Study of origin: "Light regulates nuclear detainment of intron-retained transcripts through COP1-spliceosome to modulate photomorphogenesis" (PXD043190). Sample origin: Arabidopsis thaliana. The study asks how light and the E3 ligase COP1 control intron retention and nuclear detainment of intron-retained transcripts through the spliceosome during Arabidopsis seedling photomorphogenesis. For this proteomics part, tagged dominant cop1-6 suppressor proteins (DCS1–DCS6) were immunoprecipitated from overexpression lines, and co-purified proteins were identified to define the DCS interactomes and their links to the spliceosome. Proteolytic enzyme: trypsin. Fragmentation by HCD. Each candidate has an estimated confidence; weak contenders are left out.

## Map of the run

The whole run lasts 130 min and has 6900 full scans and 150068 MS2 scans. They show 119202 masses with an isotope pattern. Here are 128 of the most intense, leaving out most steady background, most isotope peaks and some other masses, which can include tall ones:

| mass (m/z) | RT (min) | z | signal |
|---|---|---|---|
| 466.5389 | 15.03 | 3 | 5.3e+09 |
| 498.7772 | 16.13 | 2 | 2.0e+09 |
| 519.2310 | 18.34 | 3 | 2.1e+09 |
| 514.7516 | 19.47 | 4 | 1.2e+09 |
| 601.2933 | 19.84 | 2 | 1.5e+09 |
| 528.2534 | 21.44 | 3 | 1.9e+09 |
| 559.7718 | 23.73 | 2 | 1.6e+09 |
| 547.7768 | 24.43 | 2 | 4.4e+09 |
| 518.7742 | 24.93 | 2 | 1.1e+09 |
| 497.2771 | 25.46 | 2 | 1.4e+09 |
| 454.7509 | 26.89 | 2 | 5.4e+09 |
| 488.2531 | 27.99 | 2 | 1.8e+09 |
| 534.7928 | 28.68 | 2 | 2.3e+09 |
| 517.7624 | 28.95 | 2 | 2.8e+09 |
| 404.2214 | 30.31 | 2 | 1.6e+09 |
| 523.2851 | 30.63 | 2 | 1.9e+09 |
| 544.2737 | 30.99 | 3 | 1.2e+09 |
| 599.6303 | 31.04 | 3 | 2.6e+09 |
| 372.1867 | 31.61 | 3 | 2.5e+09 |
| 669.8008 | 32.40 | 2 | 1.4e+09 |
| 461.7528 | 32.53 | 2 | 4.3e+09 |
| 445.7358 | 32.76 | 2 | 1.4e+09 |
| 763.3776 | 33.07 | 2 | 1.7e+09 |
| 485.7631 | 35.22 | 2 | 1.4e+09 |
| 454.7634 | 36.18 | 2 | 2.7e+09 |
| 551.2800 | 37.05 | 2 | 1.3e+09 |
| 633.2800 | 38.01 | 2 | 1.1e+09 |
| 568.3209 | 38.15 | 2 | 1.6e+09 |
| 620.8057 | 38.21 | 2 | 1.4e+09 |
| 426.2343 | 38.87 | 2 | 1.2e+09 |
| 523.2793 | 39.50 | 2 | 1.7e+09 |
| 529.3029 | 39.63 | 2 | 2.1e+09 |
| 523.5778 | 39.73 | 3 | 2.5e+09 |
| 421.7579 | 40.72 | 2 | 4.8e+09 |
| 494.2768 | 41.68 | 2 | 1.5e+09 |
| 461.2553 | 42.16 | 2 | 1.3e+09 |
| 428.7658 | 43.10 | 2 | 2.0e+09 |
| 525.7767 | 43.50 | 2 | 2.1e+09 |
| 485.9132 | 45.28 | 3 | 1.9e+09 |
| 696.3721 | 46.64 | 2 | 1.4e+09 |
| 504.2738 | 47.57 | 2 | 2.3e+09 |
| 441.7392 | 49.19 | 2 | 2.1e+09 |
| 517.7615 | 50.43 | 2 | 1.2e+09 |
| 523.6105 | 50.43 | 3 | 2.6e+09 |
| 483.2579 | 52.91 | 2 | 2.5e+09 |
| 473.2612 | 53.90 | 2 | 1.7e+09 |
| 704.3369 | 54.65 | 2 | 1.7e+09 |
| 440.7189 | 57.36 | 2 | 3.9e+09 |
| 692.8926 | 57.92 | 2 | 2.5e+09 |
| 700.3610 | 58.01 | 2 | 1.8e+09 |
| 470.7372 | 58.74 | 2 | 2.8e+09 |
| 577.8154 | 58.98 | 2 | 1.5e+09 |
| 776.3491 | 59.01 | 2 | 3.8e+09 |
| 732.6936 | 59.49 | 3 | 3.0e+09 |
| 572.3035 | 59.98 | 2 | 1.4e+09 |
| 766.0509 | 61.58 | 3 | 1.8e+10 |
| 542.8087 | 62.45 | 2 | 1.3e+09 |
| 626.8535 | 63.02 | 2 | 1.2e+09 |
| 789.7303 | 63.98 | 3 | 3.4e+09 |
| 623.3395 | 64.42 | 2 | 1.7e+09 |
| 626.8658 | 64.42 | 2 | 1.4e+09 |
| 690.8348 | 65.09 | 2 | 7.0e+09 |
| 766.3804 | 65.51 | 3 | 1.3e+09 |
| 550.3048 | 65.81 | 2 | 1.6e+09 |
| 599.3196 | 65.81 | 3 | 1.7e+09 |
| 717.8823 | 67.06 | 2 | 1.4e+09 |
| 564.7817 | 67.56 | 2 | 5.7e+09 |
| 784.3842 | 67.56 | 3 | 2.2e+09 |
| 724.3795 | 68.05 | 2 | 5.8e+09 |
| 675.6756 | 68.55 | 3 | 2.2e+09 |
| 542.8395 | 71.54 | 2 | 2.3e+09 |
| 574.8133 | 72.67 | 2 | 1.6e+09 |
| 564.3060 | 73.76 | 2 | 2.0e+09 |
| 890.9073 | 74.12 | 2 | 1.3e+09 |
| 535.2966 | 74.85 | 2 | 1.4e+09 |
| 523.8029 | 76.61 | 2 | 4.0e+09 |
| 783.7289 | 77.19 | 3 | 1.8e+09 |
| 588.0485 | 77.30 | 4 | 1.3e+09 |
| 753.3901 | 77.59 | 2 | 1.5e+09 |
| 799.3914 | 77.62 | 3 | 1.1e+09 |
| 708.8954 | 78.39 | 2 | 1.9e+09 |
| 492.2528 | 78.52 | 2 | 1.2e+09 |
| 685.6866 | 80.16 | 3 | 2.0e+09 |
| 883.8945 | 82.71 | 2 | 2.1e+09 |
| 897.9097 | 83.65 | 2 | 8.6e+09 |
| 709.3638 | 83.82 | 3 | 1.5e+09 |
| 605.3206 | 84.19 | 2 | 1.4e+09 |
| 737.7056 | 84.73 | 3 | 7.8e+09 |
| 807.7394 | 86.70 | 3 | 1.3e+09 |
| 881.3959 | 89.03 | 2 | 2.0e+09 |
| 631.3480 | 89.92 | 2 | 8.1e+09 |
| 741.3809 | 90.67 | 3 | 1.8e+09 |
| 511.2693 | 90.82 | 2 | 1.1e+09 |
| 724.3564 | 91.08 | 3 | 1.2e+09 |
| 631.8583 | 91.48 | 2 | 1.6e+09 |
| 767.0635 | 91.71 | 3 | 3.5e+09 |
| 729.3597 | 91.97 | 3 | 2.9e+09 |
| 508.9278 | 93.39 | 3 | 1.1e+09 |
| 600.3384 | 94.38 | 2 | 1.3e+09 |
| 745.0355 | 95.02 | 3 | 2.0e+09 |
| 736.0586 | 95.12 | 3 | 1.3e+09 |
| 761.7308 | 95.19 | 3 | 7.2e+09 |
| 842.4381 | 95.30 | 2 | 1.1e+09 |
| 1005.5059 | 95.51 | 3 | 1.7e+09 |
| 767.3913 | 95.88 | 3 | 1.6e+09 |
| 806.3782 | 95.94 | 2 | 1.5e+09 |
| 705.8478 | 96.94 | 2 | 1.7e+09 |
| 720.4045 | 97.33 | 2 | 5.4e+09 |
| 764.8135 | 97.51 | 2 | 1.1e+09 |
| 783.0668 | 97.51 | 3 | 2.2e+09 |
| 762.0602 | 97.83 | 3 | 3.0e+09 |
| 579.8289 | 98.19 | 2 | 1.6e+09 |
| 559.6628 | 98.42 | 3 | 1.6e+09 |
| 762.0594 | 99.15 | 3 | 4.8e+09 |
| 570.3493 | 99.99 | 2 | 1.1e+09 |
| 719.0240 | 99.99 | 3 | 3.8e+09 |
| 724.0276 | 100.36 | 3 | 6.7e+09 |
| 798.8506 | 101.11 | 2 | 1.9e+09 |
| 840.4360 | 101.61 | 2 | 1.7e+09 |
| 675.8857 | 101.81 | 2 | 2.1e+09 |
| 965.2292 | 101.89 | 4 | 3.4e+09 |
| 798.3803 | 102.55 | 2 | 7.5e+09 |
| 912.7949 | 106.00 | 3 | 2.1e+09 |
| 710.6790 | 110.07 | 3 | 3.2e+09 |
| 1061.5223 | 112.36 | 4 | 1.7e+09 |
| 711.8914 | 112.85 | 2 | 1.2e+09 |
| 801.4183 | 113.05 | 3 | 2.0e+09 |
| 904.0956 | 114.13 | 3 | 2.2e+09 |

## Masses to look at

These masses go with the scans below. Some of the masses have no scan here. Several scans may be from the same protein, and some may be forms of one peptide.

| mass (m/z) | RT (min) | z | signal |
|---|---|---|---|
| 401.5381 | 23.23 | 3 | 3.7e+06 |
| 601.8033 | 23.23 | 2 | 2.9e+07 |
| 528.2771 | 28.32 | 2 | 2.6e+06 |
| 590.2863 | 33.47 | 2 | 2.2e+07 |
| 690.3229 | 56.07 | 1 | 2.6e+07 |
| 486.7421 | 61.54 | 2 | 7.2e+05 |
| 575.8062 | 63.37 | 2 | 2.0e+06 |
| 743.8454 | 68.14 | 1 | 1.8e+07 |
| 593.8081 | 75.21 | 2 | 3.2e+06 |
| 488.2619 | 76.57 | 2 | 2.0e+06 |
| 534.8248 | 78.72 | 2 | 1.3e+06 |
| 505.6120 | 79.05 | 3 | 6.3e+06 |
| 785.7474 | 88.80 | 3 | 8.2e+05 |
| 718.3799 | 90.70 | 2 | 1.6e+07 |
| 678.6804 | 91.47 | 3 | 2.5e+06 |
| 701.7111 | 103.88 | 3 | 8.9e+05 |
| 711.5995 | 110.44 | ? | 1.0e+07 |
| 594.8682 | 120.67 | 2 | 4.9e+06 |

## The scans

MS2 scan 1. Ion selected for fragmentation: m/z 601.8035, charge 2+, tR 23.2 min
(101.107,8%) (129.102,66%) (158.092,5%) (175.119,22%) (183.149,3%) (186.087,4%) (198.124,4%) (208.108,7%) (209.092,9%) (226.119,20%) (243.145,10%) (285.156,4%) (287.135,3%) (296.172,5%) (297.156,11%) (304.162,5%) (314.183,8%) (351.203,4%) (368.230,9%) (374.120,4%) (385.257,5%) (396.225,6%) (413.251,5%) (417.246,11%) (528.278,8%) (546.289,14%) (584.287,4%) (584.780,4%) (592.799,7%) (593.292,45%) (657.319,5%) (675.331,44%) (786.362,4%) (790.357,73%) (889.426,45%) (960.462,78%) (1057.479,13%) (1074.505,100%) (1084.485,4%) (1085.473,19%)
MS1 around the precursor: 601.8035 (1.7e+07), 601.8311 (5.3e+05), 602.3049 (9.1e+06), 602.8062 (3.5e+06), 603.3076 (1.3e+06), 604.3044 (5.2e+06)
Likeliest peptide: RELEEEIER
Confidence: 98%
Protein: Frigida-like protein (C24_LOCUS23331, A0A5S9Y7K1)
Marked peaks:
593.292 prec-NH3++
675.331 y5
175.119 y1
546.289 y4
417.246 y3
528.278 b4
592.799 prec-H2O++
158.092 y1-NH3
657.319 b5
304.162 y2
786.362 b6
287.135 y2-NH3

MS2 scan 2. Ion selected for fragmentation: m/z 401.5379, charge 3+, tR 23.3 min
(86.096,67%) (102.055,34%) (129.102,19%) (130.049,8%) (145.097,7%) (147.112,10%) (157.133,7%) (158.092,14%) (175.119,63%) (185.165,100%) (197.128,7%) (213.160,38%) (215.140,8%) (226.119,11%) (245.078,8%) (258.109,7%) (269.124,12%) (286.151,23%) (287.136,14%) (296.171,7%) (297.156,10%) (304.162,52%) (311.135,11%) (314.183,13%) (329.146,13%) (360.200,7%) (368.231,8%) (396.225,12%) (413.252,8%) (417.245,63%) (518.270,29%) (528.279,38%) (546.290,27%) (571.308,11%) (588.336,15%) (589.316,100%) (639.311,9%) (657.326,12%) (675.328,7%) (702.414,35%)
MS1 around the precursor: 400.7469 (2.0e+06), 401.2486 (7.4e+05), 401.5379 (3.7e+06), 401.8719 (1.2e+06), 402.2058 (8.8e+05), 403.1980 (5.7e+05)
Same neutral mass as scan 1, in a different charge state and at about the same time. The peaks in common include that scan's b4, b5, y1, y2, y3, y4 and y5.
Likeliest peptide: RELEEEIER
Confidence: 99%
Protein: Frigida-like protein (C24_LOCUS23331, A0A5S9Y7K1)
Marked peaks:
86.096 Imm-L/I
417.245 y3
175.119 y1
304.162 y2
528.279 b4
102.055 Imm-E
546.290 y4
286.151 b2
158.092 y1-NH3
287.136 y2-NH3
269.124 b2-NH3
657.326 b5
639.311 b5-H2O
675.328 y5

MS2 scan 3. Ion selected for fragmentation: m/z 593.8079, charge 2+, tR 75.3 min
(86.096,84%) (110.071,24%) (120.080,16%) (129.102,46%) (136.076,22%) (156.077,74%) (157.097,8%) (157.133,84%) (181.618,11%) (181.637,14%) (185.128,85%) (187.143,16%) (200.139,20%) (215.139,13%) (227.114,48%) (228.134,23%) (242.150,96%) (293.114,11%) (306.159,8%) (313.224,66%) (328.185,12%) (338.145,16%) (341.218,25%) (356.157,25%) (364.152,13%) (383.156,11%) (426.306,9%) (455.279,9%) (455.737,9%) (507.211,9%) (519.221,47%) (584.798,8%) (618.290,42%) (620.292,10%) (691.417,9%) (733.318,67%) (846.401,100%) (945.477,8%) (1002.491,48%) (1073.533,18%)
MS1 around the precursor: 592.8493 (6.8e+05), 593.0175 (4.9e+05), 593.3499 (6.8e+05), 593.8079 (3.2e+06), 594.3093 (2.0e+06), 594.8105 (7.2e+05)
Likeliest peptide: LAGVLDVYEAH
Confidence: 99%
Protein: Glutathione S-transferase F9 (GSTF9, O80852)
Marked peaks:
846.401 y7
242.150 b3
185.128 b2
86.096 Imm-L/I
157.133 a2
156.077 y1
733.318 y6
313.224 a4
1002.491 y9
227.114 y2
519.221 y4
129.102 int GV-CO
618.290 y5
356.157 y3
341.218 b4
110.071 Imm-H
228.134 int AGV
136.076 Imm-Y
1073.533 y10
338.145 y3-H2O
364.152 int YEA
328.185 int VLD
293.114 int YE
507.211 int DVYE
945.477 y8
157.097 int GV
584.798 prec-H2O++

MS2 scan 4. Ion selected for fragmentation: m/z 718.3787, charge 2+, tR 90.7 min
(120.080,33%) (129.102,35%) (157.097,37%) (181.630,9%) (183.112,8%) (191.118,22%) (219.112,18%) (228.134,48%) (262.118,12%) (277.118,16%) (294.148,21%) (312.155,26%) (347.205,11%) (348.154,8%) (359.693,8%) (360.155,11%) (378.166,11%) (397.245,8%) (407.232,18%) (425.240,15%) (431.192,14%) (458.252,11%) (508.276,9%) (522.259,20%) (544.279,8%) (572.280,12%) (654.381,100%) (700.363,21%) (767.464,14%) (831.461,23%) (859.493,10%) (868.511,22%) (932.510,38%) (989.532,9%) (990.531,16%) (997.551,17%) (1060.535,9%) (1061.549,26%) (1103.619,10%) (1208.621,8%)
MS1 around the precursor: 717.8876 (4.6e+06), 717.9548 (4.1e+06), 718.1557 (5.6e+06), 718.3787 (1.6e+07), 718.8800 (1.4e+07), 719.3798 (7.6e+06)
Likeliest peptide: GVAFETIPVDLM(ox)K
Confidence: 99%
Protein: Glutathione S-transferase F9 (GSTF9, O80852)
Marked peaks:
654.381 y6-CH4SO
228.134 b3
932.510 y8
157.097 b2
129.102 a2
120.080 Imm-F
1061.549 y9
312.155 int PVD
831.461 y7
191.118 int AF-CO
868.511 y8-CH4SO
700.363 b7-H2O
294.148 y2
522.259 y4
219.112 int AF
407.232 y3
997.551 y9-CH4SO
277.118 y2-NH3
425.240 int IPVD
767.464 y7-CH4SO
378.166 int FET
360.155 int FET-H2O
348.154 int AFE
1208.621 y10
359.693 y6++

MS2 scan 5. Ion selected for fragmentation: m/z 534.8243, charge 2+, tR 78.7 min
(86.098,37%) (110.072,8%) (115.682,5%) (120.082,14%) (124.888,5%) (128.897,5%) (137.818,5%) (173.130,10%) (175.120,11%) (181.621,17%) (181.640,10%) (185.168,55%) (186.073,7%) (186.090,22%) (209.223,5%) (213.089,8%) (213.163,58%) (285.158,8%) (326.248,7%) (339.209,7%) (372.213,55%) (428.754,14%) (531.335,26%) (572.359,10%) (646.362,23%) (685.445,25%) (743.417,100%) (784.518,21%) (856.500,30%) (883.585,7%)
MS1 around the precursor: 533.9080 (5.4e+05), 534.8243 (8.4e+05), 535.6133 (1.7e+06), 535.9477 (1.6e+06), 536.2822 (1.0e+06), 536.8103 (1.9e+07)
Likeliest peptide: LVLPDGSVLR
Confidence: 99%
Protein: Probable galactinol--sucrose galactosyltransferase 2 (RFS2, Q94A08)
Marked peaks:
743.417 y7
213.163 b2
372.213 y7++
185.168 a2
86.098 Imm-L/I
856.500 y8
531.335 y5
646.362 y6
428.754 y8++
175.120 y1
213.089 int PD
326.248 b3

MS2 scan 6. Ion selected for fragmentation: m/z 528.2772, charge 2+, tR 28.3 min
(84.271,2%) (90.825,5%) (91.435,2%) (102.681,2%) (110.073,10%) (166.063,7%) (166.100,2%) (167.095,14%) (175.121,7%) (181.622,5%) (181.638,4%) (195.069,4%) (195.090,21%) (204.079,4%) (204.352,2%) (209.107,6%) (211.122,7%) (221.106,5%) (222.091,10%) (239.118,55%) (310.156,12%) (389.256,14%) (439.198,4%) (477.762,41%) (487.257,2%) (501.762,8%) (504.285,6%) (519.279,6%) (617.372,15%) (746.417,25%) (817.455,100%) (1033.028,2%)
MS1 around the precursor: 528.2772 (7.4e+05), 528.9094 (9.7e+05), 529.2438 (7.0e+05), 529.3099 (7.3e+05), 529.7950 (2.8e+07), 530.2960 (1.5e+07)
Likeliest peptide: THAELDLTR
Confidence: 99%
Protein: GDP-L-fucose synthase 1 (GER1, O49213)
Marked peaks:
817.455 y7
239.118 b2
477.762 y8++
746.417 y6
617.372 y5
389.256 y3
310.156 b3
110.073 Imm-H
175.121 y1
211.122 a2
519.279 prec-H2O++
504.285 y4
209.107 int HA
221.106 b2-H2O
439.198 b4
487.257 y4-NH3

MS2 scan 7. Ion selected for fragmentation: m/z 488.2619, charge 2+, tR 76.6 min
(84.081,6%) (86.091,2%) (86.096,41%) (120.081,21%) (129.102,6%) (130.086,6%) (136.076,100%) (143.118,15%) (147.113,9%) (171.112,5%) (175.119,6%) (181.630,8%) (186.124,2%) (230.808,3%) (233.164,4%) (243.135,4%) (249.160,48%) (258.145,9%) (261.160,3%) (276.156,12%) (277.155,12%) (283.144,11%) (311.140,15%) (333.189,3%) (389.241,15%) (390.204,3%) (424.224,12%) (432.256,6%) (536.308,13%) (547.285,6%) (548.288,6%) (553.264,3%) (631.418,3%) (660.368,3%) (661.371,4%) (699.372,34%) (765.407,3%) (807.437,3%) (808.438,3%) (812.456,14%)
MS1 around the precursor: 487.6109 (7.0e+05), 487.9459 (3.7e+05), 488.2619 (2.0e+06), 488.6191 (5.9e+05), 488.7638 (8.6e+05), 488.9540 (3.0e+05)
Likeliest peptide: YLYFLEK
Confidence: 99%
Protein: Vacuolar protein sorting-associated protein 35C (VPS35C, A8R7K9)
Marked peaks:
136.076 Imm-Y
249.160 a2
86.096 Imm-L/I
699.372 y5
120.081 Imm-F
389.241 y3
311.140 int YF
812.456 y6
536.308 y4
424.224 int LYF
276.156 y2
277.155 b2
283.144 int YF-CO
147.113 y1
258.145 y2-H2O
129.102 y1-H2O
84.081 Imm-K-NH3
130.086 y1-NH3
243.135 int LE
233.164 int FL-CO
553.264 int YFLE
390.204 int FLE
261.160 int FL

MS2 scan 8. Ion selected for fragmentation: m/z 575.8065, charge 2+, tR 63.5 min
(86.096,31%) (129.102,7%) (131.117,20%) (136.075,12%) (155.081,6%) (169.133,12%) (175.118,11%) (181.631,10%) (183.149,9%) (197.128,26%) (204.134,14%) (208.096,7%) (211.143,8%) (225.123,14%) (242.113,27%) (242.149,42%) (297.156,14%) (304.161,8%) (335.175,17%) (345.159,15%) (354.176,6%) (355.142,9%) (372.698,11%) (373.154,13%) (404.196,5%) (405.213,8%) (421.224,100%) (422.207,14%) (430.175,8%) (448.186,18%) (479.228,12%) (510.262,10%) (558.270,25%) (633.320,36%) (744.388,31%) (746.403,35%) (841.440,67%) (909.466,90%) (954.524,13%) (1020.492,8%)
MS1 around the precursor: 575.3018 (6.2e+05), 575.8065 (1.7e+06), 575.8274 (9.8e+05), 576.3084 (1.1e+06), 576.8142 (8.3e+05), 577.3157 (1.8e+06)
Likeliest peptide: LQYISELER
Confidence: 99%
Protein: Basic leucine zipper 34 (BZIP34, F4IN23) (or a close relative)
Marked peaks:
909.466 y7
242.149 b2
633.320 y5
746.403 y6
86.096 Imm-L/I
225.123 b2-NH3
136.075 Imm-Y
175.118 y1
510.262 y8-H2O++
1020.492 y8-NH3
405.213 b3
304.161 y2

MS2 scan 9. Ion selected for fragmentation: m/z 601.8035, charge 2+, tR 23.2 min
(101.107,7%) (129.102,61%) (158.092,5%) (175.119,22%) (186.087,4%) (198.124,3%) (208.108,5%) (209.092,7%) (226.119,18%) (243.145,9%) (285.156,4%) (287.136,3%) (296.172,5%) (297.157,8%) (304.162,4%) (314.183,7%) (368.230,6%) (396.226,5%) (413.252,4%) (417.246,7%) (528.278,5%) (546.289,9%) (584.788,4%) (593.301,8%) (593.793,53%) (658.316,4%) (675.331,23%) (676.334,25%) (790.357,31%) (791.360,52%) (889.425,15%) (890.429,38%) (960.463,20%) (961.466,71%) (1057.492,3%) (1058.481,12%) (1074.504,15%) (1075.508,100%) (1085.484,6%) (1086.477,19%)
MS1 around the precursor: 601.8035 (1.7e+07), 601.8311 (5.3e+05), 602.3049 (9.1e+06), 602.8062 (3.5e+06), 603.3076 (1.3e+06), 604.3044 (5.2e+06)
The same precursor as scan 1 and at about the same time. Shared peaks include that scan's b4, y1, y2, y3, y4 and y5.
Likeliest peptide: RELEEEIER
Confidence: 85%
Protein: Frigida-like protein (C24_LOCUS23331, A0A5S9Y7K1)
Marked peaks:
675.331 y5
175.119 y1
546.289 y4
417.246 y3
528.278 b4
158.092 y1-NH3
304.162 y2
287.136 y2-NH3

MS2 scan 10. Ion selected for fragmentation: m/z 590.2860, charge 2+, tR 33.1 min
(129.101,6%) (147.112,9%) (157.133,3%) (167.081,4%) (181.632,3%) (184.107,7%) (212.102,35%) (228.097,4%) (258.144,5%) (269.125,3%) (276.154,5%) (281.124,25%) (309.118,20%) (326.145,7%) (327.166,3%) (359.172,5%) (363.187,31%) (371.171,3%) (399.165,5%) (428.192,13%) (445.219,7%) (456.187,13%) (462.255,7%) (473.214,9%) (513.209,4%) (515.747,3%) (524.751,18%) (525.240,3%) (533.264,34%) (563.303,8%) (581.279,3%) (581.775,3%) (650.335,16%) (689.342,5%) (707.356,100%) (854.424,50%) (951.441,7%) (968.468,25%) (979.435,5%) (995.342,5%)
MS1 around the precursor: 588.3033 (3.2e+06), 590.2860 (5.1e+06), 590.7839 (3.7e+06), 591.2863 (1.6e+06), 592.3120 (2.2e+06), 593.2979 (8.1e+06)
Likeliest peptide: GGPNFGSTVSEK
Confidence: 99%
Protein: NADH dehydrogenase [ubiquinone] 1 alpha subcomplex subunit 9, mitochondrial (At2g20360, Q9SK66)
Marked peaks:
707.356 y7
854.424 y8
212.102 b3
533.264 y10++
363.187 y3
968.468 y9
309.118 b4-NH3
524.751 y10-NH3++
650.335 y6
456.187 b5-NH3
147.112 y1
473.214 b5
563.303 y5
951.441 y9-NH3
445.219 a5
462.255 y4
326.145 b4
184.107 a3
129.101 y1-H2O
258.144 y2-H2O
689.342 y7-H2O
276.154 y2
359.172 int PNF
513.209 b6-NH3
581.775 prec-NH3++
269.125 int GPN
581.279 prec-H2O++

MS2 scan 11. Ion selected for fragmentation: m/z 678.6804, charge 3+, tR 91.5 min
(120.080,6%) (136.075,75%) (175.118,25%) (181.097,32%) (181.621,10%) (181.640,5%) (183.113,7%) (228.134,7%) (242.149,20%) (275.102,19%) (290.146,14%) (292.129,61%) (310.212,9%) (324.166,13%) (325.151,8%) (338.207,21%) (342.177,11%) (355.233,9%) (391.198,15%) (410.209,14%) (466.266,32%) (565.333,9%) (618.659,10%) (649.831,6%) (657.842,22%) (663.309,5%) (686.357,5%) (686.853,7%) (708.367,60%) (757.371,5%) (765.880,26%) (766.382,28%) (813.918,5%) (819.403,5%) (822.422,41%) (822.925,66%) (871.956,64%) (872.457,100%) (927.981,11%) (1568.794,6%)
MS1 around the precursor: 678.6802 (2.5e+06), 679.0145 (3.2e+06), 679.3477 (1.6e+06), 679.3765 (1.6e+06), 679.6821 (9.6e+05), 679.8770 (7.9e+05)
Likeliest peptide: YQVIDTPGILDRPFEDR
Confidence: 99%
Protein: Nucleolar GTP-binding protein 1 (At1g50920, Q9C6I8)
Marked peaks:
872.457 y15++ M+1
136.075 Imm-Y
822.925 y14++ M+1
871.956 y15++
292.129 b2
708.367 y12++
822.422 y14++
766.382 y13++ M+1
765.880 y13++
175.118 y1
657.842 y11++
275.102 b2-NH3
391.198 b3
290.146 y2
410.209 y6++
228.134 int QV
120.080 Imm-F
663.309 y5
757.371 y13-NH3++
819.403 y6

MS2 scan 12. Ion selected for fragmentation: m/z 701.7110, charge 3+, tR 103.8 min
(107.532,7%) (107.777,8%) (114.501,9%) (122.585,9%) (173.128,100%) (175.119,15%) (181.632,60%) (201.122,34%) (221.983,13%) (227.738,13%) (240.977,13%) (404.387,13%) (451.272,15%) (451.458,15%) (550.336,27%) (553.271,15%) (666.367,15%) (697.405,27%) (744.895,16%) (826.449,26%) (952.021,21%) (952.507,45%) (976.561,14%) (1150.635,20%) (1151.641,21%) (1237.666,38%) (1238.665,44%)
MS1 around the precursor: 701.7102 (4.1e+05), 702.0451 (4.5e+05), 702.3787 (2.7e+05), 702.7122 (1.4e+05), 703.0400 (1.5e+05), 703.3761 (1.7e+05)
Likeliest peptide: SLTSGGLHLSPNLEFVYLR
Confidence: 90%
Protein: 187-kDa microtubule-associated protein AIR9 (AIR9, F4IIU4)
Marked peaks:
173.128 a2
1238.665 y10 M+1
1237.666 y10
201.122 b2
550.336 y4
697.405 y5
826.449 y6
1151.641 y9 M+1
952.021 y17++
1150.635 y9
451.272 y3
175.119 y1

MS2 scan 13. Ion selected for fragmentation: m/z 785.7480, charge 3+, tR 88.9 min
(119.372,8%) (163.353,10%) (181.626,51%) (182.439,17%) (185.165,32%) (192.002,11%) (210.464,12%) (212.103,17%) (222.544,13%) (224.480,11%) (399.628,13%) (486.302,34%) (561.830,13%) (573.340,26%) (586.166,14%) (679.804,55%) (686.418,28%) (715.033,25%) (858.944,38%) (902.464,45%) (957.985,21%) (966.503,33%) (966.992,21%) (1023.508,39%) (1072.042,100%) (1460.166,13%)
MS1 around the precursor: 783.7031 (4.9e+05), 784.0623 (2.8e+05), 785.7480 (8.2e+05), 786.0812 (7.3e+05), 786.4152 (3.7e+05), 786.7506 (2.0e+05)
Likeliest peptide: VLPNQSPDRVDSFDVLSPTIR
Confidence: 90%
Protein: Zinc finger CCCH domain-containing protein 20 (At2g19810, O82199)
Marked peaks:
1072.042 y19++
902.464 y16++
1023.508 y18++
858.944 y15++
486.302 y4
966.503 y17++
185.165 a2
686.418 y6
573.340 y5
715.033 y19+++
957.985 y17-NH3++
212.103 int PN

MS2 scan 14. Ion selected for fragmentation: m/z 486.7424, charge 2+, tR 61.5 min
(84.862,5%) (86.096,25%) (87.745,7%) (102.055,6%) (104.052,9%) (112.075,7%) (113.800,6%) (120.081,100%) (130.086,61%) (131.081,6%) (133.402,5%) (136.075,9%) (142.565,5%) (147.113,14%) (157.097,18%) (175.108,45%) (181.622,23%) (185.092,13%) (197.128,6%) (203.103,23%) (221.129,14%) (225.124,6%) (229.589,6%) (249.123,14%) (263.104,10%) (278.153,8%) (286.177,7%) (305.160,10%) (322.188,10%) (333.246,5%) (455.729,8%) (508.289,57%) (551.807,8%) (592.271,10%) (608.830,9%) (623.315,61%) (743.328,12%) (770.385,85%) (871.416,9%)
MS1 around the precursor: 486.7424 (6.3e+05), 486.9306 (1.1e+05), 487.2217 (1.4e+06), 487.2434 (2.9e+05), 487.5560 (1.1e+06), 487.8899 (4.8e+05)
Likeliest peptide: TTFDSVFR
Confidence: 99%
Protein: ABC transporter B family member 4 (ABCB4, O80725) (or a close relative)
Marked peaks:
120.081 Imm-F
770.385 y6
623.315 y5
508.289 y4
175.108 a2
203.103 b2
249.123 int TF
221.129 int TF-CO
185.092 b2-H2O
305.160 y2-NH3
322.188 y2
263.104 int FD

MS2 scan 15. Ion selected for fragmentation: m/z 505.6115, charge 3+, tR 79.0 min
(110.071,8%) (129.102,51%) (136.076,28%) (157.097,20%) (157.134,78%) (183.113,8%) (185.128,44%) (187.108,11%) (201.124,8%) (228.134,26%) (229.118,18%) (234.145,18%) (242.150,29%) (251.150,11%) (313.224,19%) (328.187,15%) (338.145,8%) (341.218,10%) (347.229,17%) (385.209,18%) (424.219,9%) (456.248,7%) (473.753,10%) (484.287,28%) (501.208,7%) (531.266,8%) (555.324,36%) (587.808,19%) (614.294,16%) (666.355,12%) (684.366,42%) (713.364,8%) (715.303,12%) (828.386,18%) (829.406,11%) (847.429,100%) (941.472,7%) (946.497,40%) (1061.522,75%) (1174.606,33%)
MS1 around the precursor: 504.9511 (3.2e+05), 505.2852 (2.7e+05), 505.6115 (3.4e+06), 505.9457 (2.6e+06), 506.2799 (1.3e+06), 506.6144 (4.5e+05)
Compared with scan 3, this peptide measures about 328.21 Da heavier. The peaks in common include scan 3's b2, b3 and b4. Moved by the same mass: scan 3's y1 to 484.287 (y4 here), y2 to 555.324 (y5 here), y3 to 684.366 (y6 here), y4 to 847.429 (y7 here), y5 to 946.497 (y8 here).
Likeliest peptide: LAGVLDVYEAHLSK
Confidence: 99%
Protein: Glutathione S-transferase F9 (GSTF9, O80852)
Marked peaks:
847.429 y7
157.134 a2
1061.522 y9
129.102 y1-H2O
185.128 b2
684.366 y6
946.497 y8
555.324 y5
1174.606 y10
242.150 b3
136.076 Imm-Y
484.287 y4
228.134 int AGV
157.097 int GV
313.224 a4
587.808 y10++
229.118 int LD
234.145 y2
385.209 int GVLD
347.229 y3
328.187 int VLD
666.355 y6-H2O
251.150 int HL
473.753 y8++
341.218 b4
424.219 y7++
183.113 int LS-H2O
531.266 y9++
201.124 int LS
110.071 Imm-H
338.145 int EAH
501.208 int YEAH

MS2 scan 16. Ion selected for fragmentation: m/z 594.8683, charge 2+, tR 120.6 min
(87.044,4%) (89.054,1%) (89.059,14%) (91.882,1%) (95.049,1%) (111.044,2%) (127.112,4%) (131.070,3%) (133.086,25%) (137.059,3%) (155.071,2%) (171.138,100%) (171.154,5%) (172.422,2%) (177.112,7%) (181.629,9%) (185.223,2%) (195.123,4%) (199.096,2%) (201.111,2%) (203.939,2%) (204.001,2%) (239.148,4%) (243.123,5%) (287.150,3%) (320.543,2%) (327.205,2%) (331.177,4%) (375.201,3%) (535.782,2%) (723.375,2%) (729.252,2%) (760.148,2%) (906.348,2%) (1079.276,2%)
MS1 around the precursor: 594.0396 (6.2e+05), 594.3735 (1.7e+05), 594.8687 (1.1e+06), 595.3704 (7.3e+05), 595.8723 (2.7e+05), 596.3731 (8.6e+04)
Likeliest peptide: unidentified

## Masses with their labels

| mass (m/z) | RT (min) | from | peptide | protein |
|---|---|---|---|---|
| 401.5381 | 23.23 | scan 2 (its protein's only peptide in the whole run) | RELEEEIER | Frigida-like protein (A0A5S9Y7K1) (rests on one peptide) |
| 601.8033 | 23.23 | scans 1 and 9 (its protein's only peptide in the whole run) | RELEEEIER | Frigida-like protein (A0A5S9Y7K1) (rests on one peptide) |
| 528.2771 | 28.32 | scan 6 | THAELDLTR | GER1 |
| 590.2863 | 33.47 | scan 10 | GGPNFGSTVSEK | At2g20360 |
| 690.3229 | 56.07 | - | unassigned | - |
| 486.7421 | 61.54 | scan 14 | TTFDSVFR | ABCB4 (or a close relative) |
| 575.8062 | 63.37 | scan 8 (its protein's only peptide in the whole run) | LQYISELER | BZIP34 (or a close relative) (rests on one peptide) |
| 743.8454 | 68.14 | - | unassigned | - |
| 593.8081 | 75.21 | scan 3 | LAGVLDVYEAH | GSTF9 |
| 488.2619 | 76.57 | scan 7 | YLYFLEK | VPS35C |
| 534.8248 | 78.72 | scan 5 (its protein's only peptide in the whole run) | LVLPDGSVLR | RFS2 (rests on one peptide) |
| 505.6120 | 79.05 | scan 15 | LAGVLDVYEAHLSK | GSTF9 |
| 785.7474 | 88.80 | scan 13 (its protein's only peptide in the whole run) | VLPNQSPDRVDSFDVLSPTIR | At2g19810 (rests on one peptide) |
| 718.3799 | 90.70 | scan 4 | GVAFETIPVDLM(ox)K | GSTF9 |
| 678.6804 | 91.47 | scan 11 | YQVIDTPGILDRPFEDR | At1g50920 |
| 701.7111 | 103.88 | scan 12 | SLTSGGLHLSPNLEFVYLR | AIR9 |
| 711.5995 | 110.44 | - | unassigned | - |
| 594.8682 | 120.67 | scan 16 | unassigned | - |

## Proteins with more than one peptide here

- Scans 3, 4 and 15: 3 peptides of Glutathione S-transferase F9 (GSTF9, O80852). These scans cover residues 24-36 and 139-152 of its 215 residues.